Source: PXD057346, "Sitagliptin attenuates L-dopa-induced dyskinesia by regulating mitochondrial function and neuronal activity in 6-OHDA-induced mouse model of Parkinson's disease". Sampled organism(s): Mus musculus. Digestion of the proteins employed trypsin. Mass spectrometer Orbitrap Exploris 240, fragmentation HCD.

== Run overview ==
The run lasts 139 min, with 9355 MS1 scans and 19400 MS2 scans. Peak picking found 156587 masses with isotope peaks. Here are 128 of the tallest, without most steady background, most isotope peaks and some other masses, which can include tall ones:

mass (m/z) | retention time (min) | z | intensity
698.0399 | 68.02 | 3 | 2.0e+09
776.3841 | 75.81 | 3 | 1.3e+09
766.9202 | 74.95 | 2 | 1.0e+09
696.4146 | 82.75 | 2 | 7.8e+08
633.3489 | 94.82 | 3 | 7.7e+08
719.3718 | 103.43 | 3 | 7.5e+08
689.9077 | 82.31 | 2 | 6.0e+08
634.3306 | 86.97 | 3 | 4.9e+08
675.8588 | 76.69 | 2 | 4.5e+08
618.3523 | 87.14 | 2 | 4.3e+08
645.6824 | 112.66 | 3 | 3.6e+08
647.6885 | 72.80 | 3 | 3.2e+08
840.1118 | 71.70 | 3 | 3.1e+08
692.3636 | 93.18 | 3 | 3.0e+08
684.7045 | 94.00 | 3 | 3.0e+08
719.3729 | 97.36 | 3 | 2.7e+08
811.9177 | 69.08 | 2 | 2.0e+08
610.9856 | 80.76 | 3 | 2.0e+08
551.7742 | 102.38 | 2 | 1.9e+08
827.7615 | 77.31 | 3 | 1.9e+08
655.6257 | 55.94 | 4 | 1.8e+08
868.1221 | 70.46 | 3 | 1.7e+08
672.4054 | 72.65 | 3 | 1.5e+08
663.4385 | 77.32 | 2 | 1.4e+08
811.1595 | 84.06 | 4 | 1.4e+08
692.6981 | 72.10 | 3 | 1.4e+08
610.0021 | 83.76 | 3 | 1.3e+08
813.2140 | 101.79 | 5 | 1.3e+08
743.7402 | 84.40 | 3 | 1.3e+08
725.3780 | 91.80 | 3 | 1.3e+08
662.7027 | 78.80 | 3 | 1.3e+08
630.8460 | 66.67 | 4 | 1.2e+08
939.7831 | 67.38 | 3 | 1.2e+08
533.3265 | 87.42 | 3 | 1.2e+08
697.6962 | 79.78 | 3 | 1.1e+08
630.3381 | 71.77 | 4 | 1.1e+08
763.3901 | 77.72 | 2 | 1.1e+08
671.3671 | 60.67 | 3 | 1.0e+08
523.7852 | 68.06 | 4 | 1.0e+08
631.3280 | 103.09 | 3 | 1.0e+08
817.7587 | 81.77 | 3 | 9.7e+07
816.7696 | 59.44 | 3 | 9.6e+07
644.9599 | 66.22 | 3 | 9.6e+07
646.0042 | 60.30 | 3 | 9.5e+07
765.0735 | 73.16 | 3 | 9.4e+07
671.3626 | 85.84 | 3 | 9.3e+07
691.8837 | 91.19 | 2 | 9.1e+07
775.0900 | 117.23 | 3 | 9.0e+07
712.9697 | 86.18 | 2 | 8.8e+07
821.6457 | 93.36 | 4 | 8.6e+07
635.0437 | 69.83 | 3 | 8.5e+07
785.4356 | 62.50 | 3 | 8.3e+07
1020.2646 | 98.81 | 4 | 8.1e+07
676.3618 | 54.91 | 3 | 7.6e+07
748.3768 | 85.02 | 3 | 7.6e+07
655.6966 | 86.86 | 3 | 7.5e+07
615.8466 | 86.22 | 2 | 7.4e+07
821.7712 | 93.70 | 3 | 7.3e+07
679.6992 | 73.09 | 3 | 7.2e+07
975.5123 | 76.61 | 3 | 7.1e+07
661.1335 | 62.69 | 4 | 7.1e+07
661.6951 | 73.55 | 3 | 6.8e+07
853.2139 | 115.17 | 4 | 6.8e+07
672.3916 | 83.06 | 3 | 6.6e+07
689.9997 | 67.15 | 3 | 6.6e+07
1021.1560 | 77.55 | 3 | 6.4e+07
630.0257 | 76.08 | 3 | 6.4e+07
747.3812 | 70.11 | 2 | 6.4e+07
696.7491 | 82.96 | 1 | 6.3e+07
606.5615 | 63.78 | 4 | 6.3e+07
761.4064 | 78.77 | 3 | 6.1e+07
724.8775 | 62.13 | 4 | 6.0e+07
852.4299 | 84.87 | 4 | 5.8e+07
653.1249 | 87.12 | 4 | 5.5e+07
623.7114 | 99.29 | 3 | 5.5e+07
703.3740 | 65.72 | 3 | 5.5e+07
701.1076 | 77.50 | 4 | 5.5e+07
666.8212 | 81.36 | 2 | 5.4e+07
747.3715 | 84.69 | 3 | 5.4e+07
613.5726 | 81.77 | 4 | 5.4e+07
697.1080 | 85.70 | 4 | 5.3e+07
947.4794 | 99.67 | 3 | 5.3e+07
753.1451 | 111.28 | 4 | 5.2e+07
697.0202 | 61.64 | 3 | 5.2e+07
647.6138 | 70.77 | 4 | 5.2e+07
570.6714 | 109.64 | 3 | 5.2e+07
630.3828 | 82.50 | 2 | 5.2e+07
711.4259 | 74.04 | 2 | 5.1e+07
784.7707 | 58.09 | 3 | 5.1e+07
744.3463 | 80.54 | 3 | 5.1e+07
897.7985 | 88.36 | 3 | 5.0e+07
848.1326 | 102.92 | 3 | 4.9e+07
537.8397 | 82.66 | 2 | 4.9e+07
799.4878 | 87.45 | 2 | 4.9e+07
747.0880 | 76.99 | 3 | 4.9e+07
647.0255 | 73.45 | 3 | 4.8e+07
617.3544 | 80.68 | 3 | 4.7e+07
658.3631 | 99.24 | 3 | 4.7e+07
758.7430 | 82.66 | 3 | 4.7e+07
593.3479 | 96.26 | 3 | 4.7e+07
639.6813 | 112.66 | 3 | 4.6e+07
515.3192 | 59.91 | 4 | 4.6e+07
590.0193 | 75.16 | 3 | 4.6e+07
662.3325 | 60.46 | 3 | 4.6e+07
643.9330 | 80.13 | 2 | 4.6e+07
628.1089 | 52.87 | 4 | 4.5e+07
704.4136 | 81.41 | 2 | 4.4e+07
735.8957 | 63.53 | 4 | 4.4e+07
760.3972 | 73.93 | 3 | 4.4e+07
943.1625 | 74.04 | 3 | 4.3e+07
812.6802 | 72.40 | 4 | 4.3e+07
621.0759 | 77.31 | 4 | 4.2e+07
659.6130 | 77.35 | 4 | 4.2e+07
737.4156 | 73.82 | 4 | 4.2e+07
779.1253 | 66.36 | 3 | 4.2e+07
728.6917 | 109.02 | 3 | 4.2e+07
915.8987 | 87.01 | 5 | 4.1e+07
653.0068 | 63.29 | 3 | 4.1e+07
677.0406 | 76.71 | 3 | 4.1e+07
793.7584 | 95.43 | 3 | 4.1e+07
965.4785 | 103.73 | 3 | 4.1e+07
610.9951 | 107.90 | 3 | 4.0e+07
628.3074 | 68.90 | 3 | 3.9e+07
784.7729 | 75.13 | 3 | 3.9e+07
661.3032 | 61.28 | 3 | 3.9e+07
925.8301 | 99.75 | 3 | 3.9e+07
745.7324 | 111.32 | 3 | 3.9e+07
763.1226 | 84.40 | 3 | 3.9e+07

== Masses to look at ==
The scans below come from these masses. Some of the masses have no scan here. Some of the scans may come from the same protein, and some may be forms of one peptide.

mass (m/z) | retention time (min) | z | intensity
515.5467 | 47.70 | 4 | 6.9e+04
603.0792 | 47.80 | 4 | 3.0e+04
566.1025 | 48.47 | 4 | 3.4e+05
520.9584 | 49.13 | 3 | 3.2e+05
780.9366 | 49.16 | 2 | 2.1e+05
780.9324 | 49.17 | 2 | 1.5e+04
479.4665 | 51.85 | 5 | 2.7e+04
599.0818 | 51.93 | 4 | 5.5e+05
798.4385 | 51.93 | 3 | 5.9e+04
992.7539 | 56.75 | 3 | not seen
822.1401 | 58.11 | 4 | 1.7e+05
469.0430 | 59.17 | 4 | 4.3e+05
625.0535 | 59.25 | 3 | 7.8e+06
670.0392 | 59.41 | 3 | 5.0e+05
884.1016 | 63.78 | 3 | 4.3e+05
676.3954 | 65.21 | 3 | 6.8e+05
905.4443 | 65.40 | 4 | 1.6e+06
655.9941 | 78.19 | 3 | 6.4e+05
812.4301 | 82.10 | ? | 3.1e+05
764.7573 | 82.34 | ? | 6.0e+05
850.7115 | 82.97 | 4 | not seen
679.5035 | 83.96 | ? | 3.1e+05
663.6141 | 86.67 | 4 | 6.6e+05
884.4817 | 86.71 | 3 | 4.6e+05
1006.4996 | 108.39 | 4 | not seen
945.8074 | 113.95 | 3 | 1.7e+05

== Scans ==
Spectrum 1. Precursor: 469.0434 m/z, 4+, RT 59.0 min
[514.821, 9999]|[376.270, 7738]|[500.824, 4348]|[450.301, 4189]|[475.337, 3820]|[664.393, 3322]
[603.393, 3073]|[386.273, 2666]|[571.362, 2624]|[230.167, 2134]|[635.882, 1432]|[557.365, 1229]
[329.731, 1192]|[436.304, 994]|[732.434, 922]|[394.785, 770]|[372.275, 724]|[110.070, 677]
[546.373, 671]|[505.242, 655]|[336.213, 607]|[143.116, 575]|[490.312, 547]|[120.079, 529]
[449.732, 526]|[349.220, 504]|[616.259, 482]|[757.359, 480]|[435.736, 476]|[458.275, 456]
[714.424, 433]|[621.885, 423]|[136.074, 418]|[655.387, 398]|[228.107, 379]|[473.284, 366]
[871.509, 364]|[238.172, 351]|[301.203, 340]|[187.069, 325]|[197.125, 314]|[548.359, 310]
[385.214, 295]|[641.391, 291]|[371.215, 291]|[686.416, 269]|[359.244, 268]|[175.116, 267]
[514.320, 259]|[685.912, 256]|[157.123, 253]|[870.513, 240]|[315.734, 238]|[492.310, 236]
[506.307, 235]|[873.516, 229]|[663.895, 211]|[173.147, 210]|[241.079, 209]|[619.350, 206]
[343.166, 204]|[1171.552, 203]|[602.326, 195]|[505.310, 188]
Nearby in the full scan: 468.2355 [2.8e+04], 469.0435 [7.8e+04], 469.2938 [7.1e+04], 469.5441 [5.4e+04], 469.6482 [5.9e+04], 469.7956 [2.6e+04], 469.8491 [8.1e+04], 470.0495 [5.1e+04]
Assignment: [TMT6plex]-AK[TMT6plex]LQELEGAVK[TMT6plex]
Reliability: confident, 99%
Fragment matches:
internal-EG: 187.069
cleaved tag: 230.167
y2++: 238.172
b1: 301.203
b2++: 329.731
y1-NH3: 359.244
y1: 376.270
b3++: 386.273
b4++: 450.301
y2: 475.337
b5-NH3++: 506.307
b5++: 514.821
y3: 546.373
b6++: 571.362
y4: 603.393
b7++: 635.882
b8-H2O++: 655.387
b8++: 664.393
y5-H2O: 714.424
y5: 732.434

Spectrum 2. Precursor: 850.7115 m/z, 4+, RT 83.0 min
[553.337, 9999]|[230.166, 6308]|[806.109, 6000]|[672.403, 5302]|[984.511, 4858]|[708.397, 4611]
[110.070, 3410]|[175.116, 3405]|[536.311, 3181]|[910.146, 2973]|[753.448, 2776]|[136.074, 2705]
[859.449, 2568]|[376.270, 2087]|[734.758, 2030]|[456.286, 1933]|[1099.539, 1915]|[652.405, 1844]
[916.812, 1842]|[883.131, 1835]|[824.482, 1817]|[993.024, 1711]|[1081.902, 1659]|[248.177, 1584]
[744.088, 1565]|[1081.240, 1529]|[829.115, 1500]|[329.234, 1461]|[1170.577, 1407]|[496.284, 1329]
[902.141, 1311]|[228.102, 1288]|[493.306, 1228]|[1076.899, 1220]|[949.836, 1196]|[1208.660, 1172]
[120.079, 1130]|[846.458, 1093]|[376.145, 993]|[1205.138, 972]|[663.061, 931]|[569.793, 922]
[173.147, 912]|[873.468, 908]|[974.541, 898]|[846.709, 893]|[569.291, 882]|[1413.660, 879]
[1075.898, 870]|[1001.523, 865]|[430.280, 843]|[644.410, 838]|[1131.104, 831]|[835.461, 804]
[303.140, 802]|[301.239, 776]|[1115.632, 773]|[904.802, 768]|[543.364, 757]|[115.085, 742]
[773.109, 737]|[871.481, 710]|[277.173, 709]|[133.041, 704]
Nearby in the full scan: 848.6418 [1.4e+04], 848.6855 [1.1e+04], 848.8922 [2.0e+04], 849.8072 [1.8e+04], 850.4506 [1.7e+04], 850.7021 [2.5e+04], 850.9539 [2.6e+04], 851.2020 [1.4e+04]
Assignment: [TMT6plex]-VTLEYRPVIDK[TMT6plex]TLNEADC[Carbamidomethyl]ATVPPAIR
Reliability: confident, 99%
Fragment matches:
immonium C(cam): 133.041
immonium Y: 136.074
y1: 175.116
cleaved tag: 230.166
y5++: 277.173
a1: 301.239
b1: 329.234
b2: 430.280
y4: 456.286
b6++: 496.284
y5-NH3: 536.311
b3: 543.364
y5: 553.337
a4: 644.410
y6: 652.405
b13+++: 663.061
b4: 672.403
b10++: 708.397
b15+++: 744.088
y7: 753.448
b17+++: 806.109
y8: 824.482
b5: 835.461
parent-NH3++++: 846.458
parent-NH3++++ iso1: 846.709
b18+++: 859.449
b19+++: 883.131
y22+++: 910.146
b20+++: 916.812
b21+++: 949.836
b6-NH3: 974.541
y9: 984.511
y16++: 993.024
y10: 1099.539
b15++: 1115.632
y11: 1170.577
y20++: 1205.138
b17++: 1208.660
y13: 1413.660

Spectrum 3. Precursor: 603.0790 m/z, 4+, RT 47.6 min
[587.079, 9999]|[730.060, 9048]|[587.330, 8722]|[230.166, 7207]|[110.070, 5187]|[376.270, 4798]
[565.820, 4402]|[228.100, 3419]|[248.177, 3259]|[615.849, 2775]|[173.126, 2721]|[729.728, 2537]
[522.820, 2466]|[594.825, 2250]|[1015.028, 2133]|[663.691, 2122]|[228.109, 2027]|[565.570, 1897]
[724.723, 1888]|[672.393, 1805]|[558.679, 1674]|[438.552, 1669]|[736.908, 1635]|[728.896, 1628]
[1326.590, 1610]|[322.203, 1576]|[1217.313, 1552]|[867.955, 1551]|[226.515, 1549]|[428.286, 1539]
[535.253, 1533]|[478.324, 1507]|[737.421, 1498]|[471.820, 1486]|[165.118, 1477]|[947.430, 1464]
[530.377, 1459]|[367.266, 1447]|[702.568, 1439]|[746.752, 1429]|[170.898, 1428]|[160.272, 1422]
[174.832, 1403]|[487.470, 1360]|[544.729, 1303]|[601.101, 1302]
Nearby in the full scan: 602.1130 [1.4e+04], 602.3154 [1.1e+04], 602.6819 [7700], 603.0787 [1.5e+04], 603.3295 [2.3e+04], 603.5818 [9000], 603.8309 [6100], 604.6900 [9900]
Assignment: [TMT6plex]-QTK[TMT6plex]VEGELEEM[Oxidation]ERK[TMT6plex]
Reliability: probable, 90%
Fragment matches:
cleaved tag: 230.166
y3-H2O++: 322.203
y1: 376.270
b5++: 522.820
parent-CH4SO++++: 587.079
parent-CH4SO++++ iso1: 587.330
b7++: 615.849
b8++: 672.393
b9++: 736.908

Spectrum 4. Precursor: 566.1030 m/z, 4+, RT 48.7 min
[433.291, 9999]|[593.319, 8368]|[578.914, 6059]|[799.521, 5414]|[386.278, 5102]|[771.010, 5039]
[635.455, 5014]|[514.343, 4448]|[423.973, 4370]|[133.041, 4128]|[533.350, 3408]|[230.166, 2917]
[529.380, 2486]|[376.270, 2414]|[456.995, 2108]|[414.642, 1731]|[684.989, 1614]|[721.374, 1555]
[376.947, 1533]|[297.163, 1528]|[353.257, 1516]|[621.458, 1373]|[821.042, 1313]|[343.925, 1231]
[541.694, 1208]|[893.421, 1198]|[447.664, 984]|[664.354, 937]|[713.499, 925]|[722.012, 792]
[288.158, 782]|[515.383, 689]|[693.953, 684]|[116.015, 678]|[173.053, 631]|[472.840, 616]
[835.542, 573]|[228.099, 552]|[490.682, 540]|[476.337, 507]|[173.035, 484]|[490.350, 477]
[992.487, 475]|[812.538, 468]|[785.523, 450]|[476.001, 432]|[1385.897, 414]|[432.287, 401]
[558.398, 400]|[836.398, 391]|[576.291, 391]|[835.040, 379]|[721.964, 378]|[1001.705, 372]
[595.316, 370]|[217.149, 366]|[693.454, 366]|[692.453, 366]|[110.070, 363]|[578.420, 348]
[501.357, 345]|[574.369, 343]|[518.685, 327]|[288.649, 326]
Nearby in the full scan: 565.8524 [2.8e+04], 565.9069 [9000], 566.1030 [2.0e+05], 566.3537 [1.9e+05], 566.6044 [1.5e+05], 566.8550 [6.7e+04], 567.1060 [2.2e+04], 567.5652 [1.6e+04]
Assignment: [TMT6plex]-K[TMT6plex]K[TMT6plex]LVIVGDGAC[Carbamidomethyl]GK[TMT6plex]
Reliability: confident, 99%
Fragment matches:
immonium C(cam): 133.041
internal-GD: 173.053
y2++: 217.149
cleaved tag: 230.166
y3-NH3++: 288.649
y3++: 297.163
b3+++: 353.257
y1: 376.270
b4+++: 386.278
b5+++: 423.973
y2: 433.291
b6+++: 456.995
b2++: 472.840
b7+++: 476.001
b7+++ iso1: 476.337
b8+++: 514.343
b3++: 529.380
b9+++: 533.350
y3-NH3: 576.291
b4++: 578.914
y3: 593.319
b5++: 635.455
y4: 664.354
b6++: 684.989
b7++: 713.499
y5: 721.374
b8++: 771.010
b9++: 799.521
b10++: 835.040
b10++ iso1: 835.542
y6: 836.398
y7: 893.421
y8: 992.487

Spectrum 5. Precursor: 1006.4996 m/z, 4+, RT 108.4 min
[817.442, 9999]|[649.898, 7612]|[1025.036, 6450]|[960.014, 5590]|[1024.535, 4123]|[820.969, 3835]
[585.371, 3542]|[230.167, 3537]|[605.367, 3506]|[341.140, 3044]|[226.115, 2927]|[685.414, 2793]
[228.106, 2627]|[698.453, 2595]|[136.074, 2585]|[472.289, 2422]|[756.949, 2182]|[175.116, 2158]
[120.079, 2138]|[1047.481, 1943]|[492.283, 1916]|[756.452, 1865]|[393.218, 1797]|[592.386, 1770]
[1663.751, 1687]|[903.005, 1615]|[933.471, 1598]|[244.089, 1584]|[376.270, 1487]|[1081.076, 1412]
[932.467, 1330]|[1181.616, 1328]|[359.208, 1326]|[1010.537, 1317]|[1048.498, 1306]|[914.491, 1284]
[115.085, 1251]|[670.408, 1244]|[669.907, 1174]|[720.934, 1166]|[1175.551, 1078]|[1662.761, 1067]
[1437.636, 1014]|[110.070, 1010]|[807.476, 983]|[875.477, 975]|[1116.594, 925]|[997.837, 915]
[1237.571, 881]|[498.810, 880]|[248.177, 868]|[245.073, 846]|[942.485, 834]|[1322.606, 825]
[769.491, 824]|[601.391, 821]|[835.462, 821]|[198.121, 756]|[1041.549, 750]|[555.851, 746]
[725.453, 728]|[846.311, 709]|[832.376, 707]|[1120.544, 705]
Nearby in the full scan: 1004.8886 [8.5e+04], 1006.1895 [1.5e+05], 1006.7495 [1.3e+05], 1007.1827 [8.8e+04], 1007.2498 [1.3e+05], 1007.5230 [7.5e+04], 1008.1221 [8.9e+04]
Assignment: [TMT6plex]-ELILAGK[TMT6plex]DAAAEYDELAEPQDFQDDPDIVAFR
Reliability: confident, 99%
Fragment matches:
immonium F: 120.079
immonium Y: 136.074
y1: 175.116
internal-PQ-CO: 198.121
internal-PQ: 226.115
cleaved tag: 230.167
internal-QD: 244.089
internal-DE: 245.073
internal-PQD: 341.140
b1: 359.208
y3: 393.218
b2: 472.289
y4: 492.283
b3: 585.371
b7++: 592.386
y5: 605.367
b8++: 649.898
b9++: 685.414
b4: 698.453
b10++: 720.934
b11++: 756.452
b11++ iso1: 756.949
b5: 769.491
y7: 817.442
b12++: 820.969
y8: 932.467
b14++: 960.014
b15++: 1024.535
b15++ iso1: 1025.036
b16++: 1081.076
b17++: 1116.594
y10: 1175.551
y11: 1322.606
y12: 1437.636
y14: 1662.761
y14 iso1: 1663.751

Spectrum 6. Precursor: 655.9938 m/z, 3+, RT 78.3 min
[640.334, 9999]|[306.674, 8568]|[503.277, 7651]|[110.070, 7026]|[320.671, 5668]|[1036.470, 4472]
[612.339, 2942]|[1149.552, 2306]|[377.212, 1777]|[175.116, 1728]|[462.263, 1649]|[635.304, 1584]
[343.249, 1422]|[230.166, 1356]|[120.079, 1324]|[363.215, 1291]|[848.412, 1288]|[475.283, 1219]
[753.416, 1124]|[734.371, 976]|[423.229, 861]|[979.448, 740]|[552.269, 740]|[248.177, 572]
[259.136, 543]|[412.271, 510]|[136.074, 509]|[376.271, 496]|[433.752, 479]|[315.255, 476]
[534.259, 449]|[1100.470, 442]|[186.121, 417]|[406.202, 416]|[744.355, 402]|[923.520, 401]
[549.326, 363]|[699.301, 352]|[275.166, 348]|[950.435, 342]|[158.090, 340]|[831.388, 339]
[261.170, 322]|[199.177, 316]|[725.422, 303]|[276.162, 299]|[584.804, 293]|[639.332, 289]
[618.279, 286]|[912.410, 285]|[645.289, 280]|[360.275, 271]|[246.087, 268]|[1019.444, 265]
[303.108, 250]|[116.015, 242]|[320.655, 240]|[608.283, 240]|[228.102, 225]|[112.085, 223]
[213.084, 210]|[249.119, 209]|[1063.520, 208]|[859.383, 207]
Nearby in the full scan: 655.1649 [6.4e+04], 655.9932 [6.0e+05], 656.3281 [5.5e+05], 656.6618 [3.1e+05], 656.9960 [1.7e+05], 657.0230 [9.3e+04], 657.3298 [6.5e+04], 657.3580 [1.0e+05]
Assignment: [TMT6plex]-LC[Carbamidomethyl]HLLGMNVM[Oxidation]EFTR
Reliability: confident, 99%
Fragment matches:
immonium H: 110.070
immonium R-NH3: 112.085
immonium F: 120.079
y1-NH3: 158.090
y1: 175.116
cleaved tag: 230.166
internal-MN: 246.087
internal-FT: 249.119
y2-NH3: 259.136
y2: 276.162
internal-GMN: 303.108
a1: 315.255
b3++: 320.671
b1: 343.249
b4++: 377.212
y3-NH3: 406.202
y3: 423.229
b5++: 433.752
b6++: 462.263
a2: 475.283
b2: 503.277
y4-H2O: 534.259
y4: 552.269
b8++: 584.804
a3: 612.339
y5-CH4SO: 635.304
b3: 640.334
y5: 699.301
a4: 725.422
y6-CH4SO: 734.371
b4: 753.416
y7-CH4SO: 848.412
y7: 912.410
b6: 923.520
y8-CH4SO: 979.448
y9-CH4SO: 1036.470
y9: 1100.470
y10-CH4SO: 1149.552

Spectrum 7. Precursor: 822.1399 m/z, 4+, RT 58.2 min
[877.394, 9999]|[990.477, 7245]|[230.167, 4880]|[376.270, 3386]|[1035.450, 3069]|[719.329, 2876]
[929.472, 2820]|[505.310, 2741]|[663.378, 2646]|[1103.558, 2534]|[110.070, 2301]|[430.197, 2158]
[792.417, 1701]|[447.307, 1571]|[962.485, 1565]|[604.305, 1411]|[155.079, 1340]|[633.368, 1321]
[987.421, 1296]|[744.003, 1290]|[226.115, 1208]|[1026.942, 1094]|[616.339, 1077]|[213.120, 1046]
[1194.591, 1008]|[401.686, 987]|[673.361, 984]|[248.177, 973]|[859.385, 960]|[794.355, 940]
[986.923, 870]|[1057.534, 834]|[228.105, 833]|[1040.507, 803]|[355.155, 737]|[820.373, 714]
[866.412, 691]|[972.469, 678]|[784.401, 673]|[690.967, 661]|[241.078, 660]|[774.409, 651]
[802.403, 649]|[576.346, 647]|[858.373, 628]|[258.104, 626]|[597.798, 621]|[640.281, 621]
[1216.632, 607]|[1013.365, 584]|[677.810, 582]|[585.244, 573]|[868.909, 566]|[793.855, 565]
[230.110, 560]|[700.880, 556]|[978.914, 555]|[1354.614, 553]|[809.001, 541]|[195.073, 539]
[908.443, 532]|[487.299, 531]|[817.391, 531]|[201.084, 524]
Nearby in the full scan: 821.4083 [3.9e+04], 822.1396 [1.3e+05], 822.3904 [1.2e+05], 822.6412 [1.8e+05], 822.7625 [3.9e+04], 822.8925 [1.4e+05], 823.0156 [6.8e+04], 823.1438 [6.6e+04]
Assignment: [TMT6plex]-DTSADTGLLLPGAEETMC[Carbamidomethyl]HQHESEAK[TMT6plex]
Reliability: confident, 99%
Fragment matches:
immonium H: 110.070
internal-PG: 155.079
internal-AE: 201.084
internal-PGA: 226.115
cleaved tag: 230.167
internal-GAE: 258.104
internal-PGAE: 355.155
y1: 376.270
y2: 447.307
y3: 576.346
internal-PGAEET: 585.244
y8++: 597.798
b4: 604.305
y4: 663.378
y9++: 677.810
b5: 719.329
y5-H2O: 774.409
y5: 792.417
y11++: 793.855
y11++ iso1: 794.355
b6: 820.373
y12++: 858.373
b7-H2O: 859.385
b7: 877.394
y6: 929.472
a8: 962.485
b8-H2O: 972.469
y15++: 986.923
y15++ iso1: 987.421
b8: 990.477
y16-NH3++: 1026.942
y16++: 1035.450
y7-NH3: 1040.507
y7: 1057.534
b9: 1103.558
y8: 1194.591
b10: 1216.632
y9: 1354.614

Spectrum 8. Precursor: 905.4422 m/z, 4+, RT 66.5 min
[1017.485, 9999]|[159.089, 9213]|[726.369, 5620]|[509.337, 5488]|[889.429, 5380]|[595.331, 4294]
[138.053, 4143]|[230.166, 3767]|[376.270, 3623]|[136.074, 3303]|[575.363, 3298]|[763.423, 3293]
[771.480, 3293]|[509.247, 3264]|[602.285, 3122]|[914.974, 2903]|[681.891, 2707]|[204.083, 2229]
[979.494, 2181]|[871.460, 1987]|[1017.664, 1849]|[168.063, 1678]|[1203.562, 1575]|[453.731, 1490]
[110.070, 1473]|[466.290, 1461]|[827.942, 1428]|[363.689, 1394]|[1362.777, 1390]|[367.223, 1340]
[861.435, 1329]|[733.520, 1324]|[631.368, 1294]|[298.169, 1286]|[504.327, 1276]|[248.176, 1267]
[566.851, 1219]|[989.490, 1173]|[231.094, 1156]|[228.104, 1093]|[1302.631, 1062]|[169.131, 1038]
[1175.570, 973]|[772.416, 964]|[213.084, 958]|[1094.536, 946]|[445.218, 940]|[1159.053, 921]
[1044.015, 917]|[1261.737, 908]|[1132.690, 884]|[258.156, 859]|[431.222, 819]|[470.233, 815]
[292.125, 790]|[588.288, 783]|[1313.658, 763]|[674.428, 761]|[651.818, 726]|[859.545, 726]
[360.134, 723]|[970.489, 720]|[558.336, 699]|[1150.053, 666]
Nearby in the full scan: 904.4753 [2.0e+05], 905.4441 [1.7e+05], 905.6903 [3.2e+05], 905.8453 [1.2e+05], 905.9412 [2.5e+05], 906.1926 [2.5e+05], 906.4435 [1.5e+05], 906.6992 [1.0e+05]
Assignment: [TMT6plex]-HVEMYQWVETEESSEYTEDGQVK[TMT6plex]K[TMT6plex]
Reliability: confident, 99%
Fragment matches:
immonium H: 110.070
immonium Y: 136.074
immonium W: 159.089
internal-ET-H2O: 213.084
cleaved tag: 230.166
internal-ET: 231.094
internal-YQ: 292.125
b3++: 298.169
internal-ETE: 360.134
b4++: 363.689
b1: 367.223
y1: 376.270
b5++: 445.218
b2: 466.290
b6++: 509.247
y5++: 509.337
y6-NH3++: 558.336
y6++: 566.851
b3: 595.331
b7++: 602.285
y7++: 631.368
b8++: 651.818
y8++: 681.891
b4: 726.369
y2: 733.520
y9++: 763.423
y10++: 827.942
a5: 861.435
y11++: 871.460
b5: 889.429
y12++: 914.974
y13-H2O++: 970.489
y13++: 979.494
a6: 989.490
b6: 1017.485
y5: 1017.664
y14++: 1044.015
y15++: 1094.536
y6: 1132.690
y16-H2O++: 1150.053
y16++: 1159.053
a7: 1175.570
b7: 1203.562
y7: 1261.737
b8: 1302.631
y8: 1362.777

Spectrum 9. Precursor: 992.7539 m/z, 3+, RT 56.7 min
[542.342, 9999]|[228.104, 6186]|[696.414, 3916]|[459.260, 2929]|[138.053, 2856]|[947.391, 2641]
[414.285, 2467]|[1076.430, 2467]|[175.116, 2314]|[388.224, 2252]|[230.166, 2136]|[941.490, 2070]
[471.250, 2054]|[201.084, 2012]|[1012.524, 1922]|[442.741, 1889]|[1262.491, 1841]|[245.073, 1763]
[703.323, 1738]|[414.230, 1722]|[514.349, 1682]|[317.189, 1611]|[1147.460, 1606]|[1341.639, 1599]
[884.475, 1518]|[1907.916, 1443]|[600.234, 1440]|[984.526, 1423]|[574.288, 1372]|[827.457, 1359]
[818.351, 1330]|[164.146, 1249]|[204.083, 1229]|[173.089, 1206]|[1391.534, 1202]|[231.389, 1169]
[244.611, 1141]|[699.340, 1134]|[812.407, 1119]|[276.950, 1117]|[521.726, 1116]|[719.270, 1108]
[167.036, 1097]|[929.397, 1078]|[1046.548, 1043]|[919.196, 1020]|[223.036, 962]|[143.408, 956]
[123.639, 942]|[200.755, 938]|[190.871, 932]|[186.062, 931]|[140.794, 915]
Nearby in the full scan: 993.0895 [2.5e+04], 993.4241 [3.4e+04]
Assignment: [TMT6plex]-LAQPGMGGAEAEDEEDAEEDEDAAAAR
Reliability: confident, 99%
Fragment matches:
internal-AE-CO: 173.089
y1: 175.116
internal-AE: 201.084
cleaved tag: 230.166
internal-ED: 245.073
y3: 317.189
y4: 388.224
b2: 414.285
y5: 459.260
a3: 514.349
b3: 542.342
y6: 574.288
b5: 696.414
y7: 703.323
y8: 818.351
b6: 827.457
b7: 884.475
b8: 941.490
y9: 947.391
b9: 1012.524
y10: 1076.430
y11: 1147.460
y12: 1262.491
b12: 1341.639
y13: 1391.534

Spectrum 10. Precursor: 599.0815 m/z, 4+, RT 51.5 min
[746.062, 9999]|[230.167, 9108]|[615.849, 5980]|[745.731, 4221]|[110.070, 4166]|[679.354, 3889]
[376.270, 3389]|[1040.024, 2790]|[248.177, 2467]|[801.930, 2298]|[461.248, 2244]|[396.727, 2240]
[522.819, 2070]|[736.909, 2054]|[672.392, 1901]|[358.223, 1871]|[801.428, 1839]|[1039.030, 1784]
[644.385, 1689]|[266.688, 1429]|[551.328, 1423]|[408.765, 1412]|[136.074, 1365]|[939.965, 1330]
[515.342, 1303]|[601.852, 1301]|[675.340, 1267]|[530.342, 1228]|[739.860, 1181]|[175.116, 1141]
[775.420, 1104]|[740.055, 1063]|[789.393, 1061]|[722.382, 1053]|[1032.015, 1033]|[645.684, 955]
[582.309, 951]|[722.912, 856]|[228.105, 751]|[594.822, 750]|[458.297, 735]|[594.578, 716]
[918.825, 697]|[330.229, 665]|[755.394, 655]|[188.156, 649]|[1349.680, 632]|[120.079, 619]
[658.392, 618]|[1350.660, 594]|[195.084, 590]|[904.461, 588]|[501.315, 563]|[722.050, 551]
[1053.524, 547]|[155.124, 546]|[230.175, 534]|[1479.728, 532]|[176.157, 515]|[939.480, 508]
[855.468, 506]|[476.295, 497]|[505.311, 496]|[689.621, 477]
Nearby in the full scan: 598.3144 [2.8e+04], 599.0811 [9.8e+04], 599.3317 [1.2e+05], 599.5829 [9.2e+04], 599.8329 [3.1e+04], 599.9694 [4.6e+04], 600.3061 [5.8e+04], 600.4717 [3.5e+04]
Against scan 3, the neutral mass is about 15.99 Da lighter. Recurring here: scan 3's b5++, b7++, b8++, b9++ and y1.
Assignment: [TMT6plex]-QTK[TMT6plex]VEGELEEMERK[TMT6plex]
Reliability: confident, 99%
Fragment matches:
cleaved tag: 230.167
y2++: 266.688
a1: 330.229
b1: 358.223
y1: 376.270
y4++: 396.727
b3++: 408.765
b4++: 458.297
y5++: 461.248
y2-NH3: 515.342
b5++: 522.819
b6++: 551.328
y7++: 582.309
parent-H2O++++: 594.578
parent-NH3++++: 594.822
b7++: 615.849
y3-NH3: 644.385
y12+++: 645.684
b8++: 672.392
y9++: 675.340
b9++: 736.909
y10++: 739.860
y4-NH3: 775.420
y11++: 789.393
b10++: 801.428
b10++ iso1: 801.930
y5-NH3: 904.461
y9: 1349.680

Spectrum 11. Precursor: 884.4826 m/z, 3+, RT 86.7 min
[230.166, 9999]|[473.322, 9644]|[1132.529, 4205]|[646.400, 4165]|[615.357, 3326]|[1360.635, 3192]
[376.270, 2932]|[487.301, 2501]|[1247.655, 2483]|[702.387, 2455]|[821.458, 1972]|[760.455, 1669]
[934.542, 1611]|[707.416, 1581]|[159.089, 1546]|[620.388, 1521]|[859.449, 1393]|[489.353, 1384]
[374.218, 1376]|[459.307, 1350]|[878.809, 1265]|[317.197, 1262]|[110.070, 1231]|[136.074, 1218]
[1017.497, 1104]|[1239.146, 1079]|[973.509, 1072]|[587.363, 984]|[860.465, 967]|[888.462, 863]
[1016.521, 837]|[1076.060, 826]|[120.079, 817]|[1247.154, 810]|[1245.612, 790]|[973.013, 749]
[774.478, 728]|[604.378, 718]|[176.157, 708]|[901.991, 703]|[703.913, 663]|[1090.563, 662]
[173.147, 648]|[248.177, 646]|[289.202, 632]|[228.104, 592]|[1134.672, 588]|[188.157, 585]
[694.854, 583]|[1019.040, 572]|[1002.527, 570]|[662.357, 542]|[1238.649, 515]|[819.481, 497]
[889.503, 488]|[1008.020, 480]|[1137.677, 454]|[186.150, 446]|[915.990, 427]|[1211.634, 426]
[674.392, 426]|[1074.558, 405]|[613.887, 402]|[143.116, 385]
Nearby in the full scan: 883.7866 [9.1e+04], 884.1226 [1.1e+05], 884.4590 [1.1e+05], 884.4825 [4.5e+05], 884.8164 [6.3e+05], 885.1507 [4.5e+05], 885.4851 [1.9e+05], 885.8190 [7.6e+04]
Assignment: [TMT6plex]-SGLQSWEDIDK[TMT6plex]LNSFPK[TMT6plex]
Reliability: confident, 99%
Fragment matches:
immonium F: 120.079
immonium W: 159.089
cleaved tag: 230.166
a1: 289.202
b1: 317.197
b2: 374.218
y1: 376.270
a3: 459.307
y2: 473.322
b3: 487.301
a4: 587.363
b4: 615.357
y3: 620.388
y7++: 646.400
a5: 674.392
b5: 702.387
y8++: 703.913
y4: 707.416
y9++: 760.455
y5: 821.458
b11++: 859.449
a6: 860.465
parent-NH3+++: 878.809
b6: 888.462
b12++: 915.990
y6: 934.542
b13++: 973.013
b13++ iso1: 973.509
b14-NH3++: 1008.020
b14++: 1016.521
b7: 1017.497
y13++: 1019.040
y14-NH3++: 1074.558
b8: 1132.529
b9: 1245.612
b10: 1360.635

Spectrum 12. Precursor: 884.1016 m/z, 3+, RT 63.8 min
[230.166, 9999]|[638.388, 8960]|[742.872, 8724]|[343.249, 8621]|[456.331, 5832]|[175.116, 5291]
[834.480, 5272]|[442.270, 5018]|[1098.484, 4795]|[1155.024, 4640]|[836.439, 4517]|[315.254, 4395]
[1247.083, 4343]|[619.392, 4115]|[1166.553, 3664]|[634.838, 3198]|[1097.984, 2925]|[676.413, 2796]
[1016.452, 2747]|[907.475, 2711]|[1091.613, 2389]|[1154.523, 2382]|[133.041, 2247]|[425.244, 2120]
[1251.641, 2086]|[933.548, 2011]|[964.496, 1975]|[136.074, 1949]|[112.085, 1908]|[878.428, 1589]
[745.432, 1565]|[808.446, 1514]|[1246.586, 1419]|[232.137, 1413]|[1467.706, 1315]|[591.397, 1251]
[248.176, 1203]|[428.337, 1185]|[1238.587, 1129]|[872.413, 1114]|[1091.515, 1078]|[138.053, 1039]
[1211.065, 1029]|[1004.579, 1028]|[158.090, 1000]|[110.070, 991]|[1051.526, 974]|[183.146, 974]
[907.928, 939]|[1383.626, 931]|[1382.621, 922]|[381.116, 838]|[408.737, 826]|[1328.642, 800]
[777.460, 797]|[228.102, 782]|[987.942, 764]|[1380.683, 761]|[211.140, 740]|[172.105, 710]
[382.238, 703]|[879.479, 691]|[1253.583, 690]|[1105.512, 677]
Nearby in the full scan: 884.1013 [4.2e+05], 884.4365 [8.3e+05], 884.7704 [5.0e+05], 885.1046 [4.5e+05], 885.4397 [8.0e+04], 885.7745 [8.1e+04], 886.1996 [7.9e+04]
Assignment: [TMT6plex]-LLYGC[Carbamidomethyl]AGSDSEC[Carbamidomethyl]SAVGRPVPLGR
Reliability: confident, 99%
Fragment matches:
immonium R-NH3: 112.085
immonium C(cam): 133.041
immonium Y: 136.074
y1-NH3: 158.090
y1: 175.116
internal-PL-CO: 183.146
internal-PL: 211.140
cleaved tag: 230.166
y2: 232.137
a1: 315.254
b1: 343.249
internal-YGC[Carbamidomethyl]: 381.116
y4-NH3: 425.244
a2: 428.337
y4: 442.270
b2: 456.331
a3: 591.397
b3: 619.392
y12++: 634.838
y6: 638.388
b4: 676.413
y14++: 742.872
y7-NH3: 777.460
a5: 808.446
y8-NH3: 834.480
b5: 836.439
y17++: 872.413
parent-NH3+++: 878.428
a6: 879.479
b6: 907.475
y18++: 907.928
y9-NH3: 933.548
b7: 964.496
y19++: 987.942
y10-NH3: 1004.579
y20++: 1016.452
b8: 1051.526
y11-NH3: 1091.613
y21++: 1097.984
y21++ iso1: 1098.484
y22++: 1154.523
y22++ iso1: 1155.024
b9: 1166.553
b22++: 1238.587
y12-NH3: 1251.641
b10: 1253.583
y13-NH3: 1380.683
b11: 1382.621
b11 iso1: 1383.626
y14-NH3: 1467.706

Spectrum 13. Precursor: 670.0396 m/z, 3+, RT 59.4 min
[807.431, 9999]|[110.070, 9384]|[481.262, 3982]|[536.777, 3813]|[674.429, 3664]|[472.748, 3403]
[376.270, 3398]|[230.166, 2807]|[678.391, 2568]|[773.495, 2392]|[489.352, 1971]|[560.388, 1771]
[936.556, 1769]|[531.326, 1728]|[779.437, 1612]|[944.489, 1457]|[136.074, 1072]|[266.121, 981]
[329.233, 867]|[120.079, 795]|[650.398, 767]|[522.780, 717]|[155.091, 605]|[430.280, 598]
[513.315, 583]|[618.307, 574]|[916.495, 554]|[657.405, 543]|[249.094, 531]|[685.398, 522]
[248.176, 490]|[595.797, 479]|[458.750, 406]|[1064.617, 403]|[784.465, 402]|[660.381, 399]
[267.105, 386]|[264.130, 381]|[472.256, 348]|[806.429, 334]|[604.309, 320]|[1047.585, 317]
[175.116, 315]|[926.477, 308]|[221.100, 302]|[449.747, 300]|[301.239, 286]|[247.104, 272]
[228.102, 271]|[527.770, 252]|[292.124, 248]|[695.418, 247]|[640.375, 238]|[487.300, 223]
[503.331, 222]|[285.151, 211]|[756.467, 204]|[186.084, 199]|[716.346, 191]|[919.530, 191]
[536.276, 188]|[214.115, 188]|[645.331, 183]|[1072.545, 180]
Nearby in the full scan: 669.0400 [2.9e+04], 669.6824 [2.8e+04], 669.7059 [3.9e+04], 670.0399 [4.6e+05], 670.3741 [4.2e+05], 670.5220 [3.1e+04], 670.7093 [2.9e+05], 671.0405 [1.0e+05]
Assignment: [TMT6plex]-VTTFEHQYVNAIK[TMT6plex]
Reliability: confident, 99%
Fragment matches:
immonium H: 110.070
immonium F: 120.079
immonium Y: 136.074
internal-NA: 186.084
internal-VN: 214.115
cleaved tag: 230.166
internal-EH-H2O: 249.094
internal-QY-CO: 264.130
internal-HQ: 266.121
internal-EH: 267.105
internal-VNA: 285.151
internal-QY: 292.124
a1: 301.239
b1: 329.233
y1: 376.270
b2: 430.280
b6++: 472.748
y2: 489.352
a3: 503.331
b3-H2O: 513.315
b7-H2O++: 527.770
b3: 531.326
b7++: 536.777
y3: 560.388
b8++: 618.307
a4: 650.398
y4-NH3: 657.405
b4-H2O: 660.381
y4: 674.429
b4: 678.391
b10-NH3++: 716.346
y5-NH3: 756.467
y5: 773.495
a5: 779.437
b5: 807.431
a6: 916.495
y6-NH3: 919.530
b6-H2O: 926.477
y6: 936.556
b6: 944.489
y7-NH3: 1047.585
y7: 1064.617
b7: 1072.545

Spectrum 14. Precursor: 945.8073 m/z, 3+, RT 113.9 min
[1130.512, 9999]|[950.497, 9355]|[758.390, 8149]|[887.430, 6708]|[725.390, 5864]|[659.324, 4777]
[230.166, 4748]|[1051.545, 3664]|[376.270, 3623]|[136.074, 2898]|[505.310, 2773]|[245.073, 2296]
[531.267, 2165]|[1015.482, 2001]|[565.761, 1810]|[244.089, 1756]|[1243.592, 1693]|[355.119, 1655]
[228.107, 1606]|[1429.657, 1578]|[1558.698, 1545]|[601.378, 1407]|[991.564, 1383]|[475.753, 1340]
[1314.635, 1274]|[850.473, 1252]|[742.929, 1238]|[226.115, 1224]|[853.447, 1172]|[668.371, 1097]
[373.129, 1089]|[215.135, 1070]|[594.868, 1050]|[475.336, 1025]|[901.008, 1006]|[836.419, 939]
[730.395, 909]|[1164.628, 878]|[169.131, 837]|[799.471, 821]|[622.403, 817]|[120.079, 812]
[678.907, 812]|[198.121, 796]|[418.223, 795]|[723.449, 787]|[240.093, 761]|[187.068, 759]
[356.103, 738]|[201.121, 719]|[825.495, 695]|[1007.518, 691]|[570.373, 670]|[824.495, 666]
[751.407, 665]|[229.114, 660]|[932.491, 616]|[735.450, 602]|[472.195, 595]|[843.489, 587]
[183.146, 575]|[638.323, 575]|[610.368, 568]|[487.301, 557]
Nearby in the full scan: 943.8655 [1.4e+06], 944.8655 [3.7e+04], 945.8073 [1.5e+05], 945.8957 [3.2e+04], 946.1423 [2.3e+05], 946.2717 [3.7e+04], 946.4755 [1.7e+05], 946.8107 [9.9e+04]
Assignment: [TMT6plex]-WDQVEQDLADELITPQGYEK[TMT6plex]
Reliability: confident, 99%
Fragment matches:
immonium Y: 136.074
internal-AD: 187.068
internal-PQ-CO: 198.121
internal-VE-CO: 201.121
internal-IT: 215.135
internal-PQ: 226.115
internal-VE: 229.114
cleaved tag: 230.166
internal-DQ: 244.089
internal-DE: 245.073
internal-EQD-H2O: 355.119
internal-EQD: 373.129
y1: 376.270
y5-H2O++: 418.223
internal-DQVE: 472.195
y6++: 475.753
y2-H2O: 487.301
y2: 505.310
b2: 531.267
b3: 659.324
y3: 668.371
y4: 725.390
a4: 730.395
b4: 758.390
y5-NH3: 836.419
y5: 853.447
b5: 887.430
y6-H2O: 932.491
y6: 950.497
b6: 1015.482
y7: 1051.545
b7: 1130.512
y8: 1164.628
b8: 1243.592
b9: 1314.635
b10: 1429.657
b11: 1558.698

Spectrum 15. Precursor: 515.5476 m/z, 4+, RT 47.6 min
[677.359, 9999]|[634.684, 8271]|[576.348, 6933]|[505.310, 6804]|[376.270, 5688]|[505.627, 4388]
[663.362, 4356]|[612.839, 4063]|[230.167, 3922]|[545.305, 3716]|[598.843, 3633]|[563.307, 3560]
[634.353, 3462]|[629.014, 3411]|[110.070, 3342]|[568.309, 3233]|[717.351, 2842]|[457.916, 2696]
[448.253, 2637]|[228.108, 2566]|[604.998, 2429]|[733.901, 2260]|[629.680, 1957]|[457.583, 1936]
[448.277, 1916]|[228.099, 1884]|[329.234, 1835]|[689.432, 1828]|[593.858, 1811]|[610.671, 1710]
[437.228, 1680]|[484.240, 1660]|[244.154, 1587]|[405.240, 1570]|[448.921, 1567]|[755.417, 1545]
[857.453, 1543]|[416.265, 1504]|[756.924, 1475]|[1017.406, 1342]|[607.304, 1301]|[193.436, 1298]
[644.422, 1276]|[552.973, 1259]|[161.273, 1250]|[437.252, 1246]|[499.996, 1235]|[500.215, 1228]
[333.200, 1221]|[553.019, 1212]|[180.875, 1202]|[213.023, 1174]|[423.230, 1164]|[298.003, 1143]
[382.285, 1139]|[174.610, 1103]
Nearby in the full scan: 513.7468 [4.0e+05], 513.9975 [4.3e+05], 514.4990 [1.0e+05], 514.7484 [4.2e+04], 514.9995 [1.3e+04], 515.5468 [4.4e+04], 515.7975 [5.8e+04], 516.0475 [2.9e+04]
Assignment: [TMT6plex]-VSEGDRLRVELAEK[TMT6plex]
Reliability: confident, 99%
Fragment matches:
cleaved tag: 230.167
y2-H2O++: 244.154
b1: 329.234
y1: 376.270
b2: 416.265
b6++: 437.228
y9+++: 448.277
b10+++: 457.583
b10+++ iso1: 457.916
y2: 505.310
y11+++: 505.627
b3: 545.305
b8-NH3++: 563.307
y3: 576.348
y8++: 593.858
b9-NH3++: 612.839
b10-NH3++: 677.359
y4: 689.432
b5: 717.351
b11-NH3++: 733.901
y13-NH3++: 857.453

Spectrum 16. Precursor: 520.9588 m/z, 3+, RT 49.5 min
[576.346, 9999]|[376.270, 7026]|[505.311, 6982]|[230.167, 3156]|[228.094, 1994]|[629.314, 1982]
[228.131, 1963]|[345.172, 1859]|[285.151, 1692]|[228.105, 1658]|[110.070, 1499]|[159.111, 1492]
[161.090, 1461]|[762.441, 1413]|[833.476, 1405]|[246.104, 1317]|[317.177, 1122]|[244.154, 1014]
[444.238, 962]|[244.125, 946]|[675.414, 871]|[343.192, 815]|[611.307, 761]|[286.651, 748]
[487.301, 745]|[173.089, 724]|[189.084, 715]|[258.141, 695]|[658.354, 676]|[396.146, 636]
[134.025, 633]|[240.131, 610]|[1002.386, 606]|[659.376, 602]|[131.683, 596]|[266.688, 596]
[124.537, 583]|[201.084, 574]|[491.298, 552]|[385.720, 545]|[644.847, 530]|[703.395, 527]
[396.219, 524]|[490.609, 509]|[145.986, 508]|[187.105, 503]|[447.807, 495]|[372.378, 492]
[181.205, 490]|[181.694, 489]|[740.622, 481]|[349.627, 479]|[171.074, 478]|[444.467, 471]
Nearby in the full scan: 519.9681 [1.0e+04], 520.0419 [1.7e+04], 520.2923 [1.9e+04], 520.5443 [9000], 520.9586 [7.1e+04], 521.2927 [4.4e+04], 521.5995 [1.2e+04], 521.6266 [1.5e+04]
Assignment: TSGVVQGVASVAEK[TMT6plex]
Reliability: confident, 99%
Fragment matches:
internal-SV-CO: 159.111
a2: 161.090
b2-H2O: 171.074
internal-AE-CO: 173.089
internal-SV: 187.105
b2: 189.084
internal-AE: 201.084
b3-H2O: 228.094
internal-VQ: 228.131
cleaved tag: 230.167
internal-VAS-H2O: 240.131
internal-SGV: 244.125
y2-H2O++: 244.154
b3: 246.104
internal-VAS: 258.141
internal-VQG: 285.151
a4: 317.177
internal-SGVV: 343.192
b4: 345.172
y1: 376.270
b5: 444.238
y2-H2O: 487.301
y2: 505.311
y3: 576.346
b7-H2O: 611.307
b7: 629.314
y4: 675.414
y5: 762.441
y6: 833.476

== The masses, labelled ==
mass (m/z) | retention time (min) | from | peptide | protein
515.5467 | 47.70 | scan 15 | [TMT6plex]-VSEGDRLRVELAEK[TMT6plex] | Myh10
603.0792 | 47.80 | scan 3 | [TMT6plex]-QTK[TMT6plex]VEGELEEM[Oxidation]ERK[TMT6plex] | Myh10
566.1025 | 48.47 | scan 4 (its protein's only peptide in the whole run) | [TMT6plex]-K[TMT6plex]K[TMT6plex]LVIVGDGAC[Carbamidomethyl]GK[TMT6plex] | Rhoa (or a close relative) (rests on one peptide)
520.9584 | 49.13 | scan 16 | TSGVVQGVASVAEK[TMT6plex] | Sncb
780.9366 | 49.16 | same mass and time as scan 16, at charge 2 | TSGVVQGVASVAEK[TMT6plex] | Sncb
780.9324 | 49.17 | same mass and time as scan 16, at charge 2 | TSGVVQGVASVAEK[TMT6plex] | Sncb
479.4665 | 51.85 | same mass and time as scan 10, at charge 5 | [TMT6plex]-QTK[TMT6plex]VEGELEEMERK[TMT6plex] | Myh10
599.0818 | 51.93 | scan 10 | [TMT6plex]-QTK[TMT6plex]VEGELEEMERK[TMT6plex] | Myh10
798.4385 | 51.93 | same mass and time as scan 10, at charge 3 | [TMT6plex]-QTK[TMT6plex]VEGELEEMERK[TMT6plex] | Myh10
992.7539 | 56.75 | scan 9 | [TMT6plex]-LAQPGMGGAEAEDEEDAEEDEDAAAAR | Dact3
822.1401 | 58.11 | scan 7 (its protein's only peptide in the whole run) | [TMT6plex]-DTSADTGLLLPGAEETMC[Carbamidomethyl]HQHESEAK[TMT6plex] | Vezt (rests on one peptide)
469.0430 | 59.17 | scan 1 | [TMT6plex]-AK[TMT6plex]LQELEGAVK[TMT6plex] | Myh10
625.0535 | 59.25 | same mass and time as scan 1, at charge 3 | [TMT6plex]-AK[TMT6plex]LQELEGAVK[TMT6plex] | Myh10
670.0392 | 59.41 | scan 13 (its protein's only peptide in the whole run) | [TMT6plex]-VTTFEHQYVNAIK[TMT6plex] | Gna11 (rests on one peptide)
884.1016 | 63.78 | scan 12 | [TMT6plex]-LLYGC[Carbamidomethyl]AGSDSEC[Carbamidomethyl]SAVGRPVPLGR | Dact3
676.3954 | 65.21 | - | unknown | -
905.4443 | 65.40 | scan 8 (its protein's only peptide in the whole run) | [TMT6plex]-HVEMYQWVETEESSEYTEDGQVK[TMT6plex]K[TMT6plex] | Tmem43 (rests on one peptide)
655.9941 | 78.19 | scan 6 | [TMT6plex]-LC[Carbamidomethyl]HLLGMNVM[Oxidation]EFTR | Myh10
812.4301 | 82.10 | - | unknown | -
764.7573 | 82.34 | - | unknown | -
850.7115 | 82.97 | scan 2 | [TMT6plex]-VTLEYRPVIDK[TMT6plex]TLNEADC[Carbamidomethyl]ATVPPAIR | Sdha
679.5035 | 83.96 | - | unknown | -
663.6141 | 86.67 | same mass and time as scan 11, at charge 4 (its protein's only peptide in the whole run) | [TMT6plex]-SGLQSWEDIDK[TMT6plex]LNSFPK[TMT6plex] | Tbcel (rests on one peptide)
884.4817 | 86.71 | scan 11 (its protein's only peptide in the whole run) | [TMT6plex]-SGLQSWEDIDK[TMT6plex]LNSFPK[TMT6plex] | Tbcel (rests on one peptide)
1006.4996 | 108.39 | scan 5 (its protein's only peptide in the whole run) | [TMT6plex]-ELILAGK[TMT6plex]DAAAEYDELAEPQDFQDDPDIVAFR | Dctn4 (rests on one peptide)
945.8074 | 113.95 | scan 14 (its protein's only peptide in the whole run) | [TMT6plex]-WDQVEQDLADELITPQGYEK[TMT6plex] | Gnptg (rests on one peptide)

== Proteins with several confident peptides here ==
- Scans 1, 3, 6, 10 and 15: 4 peptides of Myosin-10 (Myh10, Q61879). These scans cover residues 381-394, 868-881, 1268-1281 and 1799-1809 of its 1976 residues.
- Scans 9 and 12: 2 peptides of Dapper homolog 3 (Dact3, Q0PHV7). These scans cover residues 47-73 and 489-511 of its 610 residues.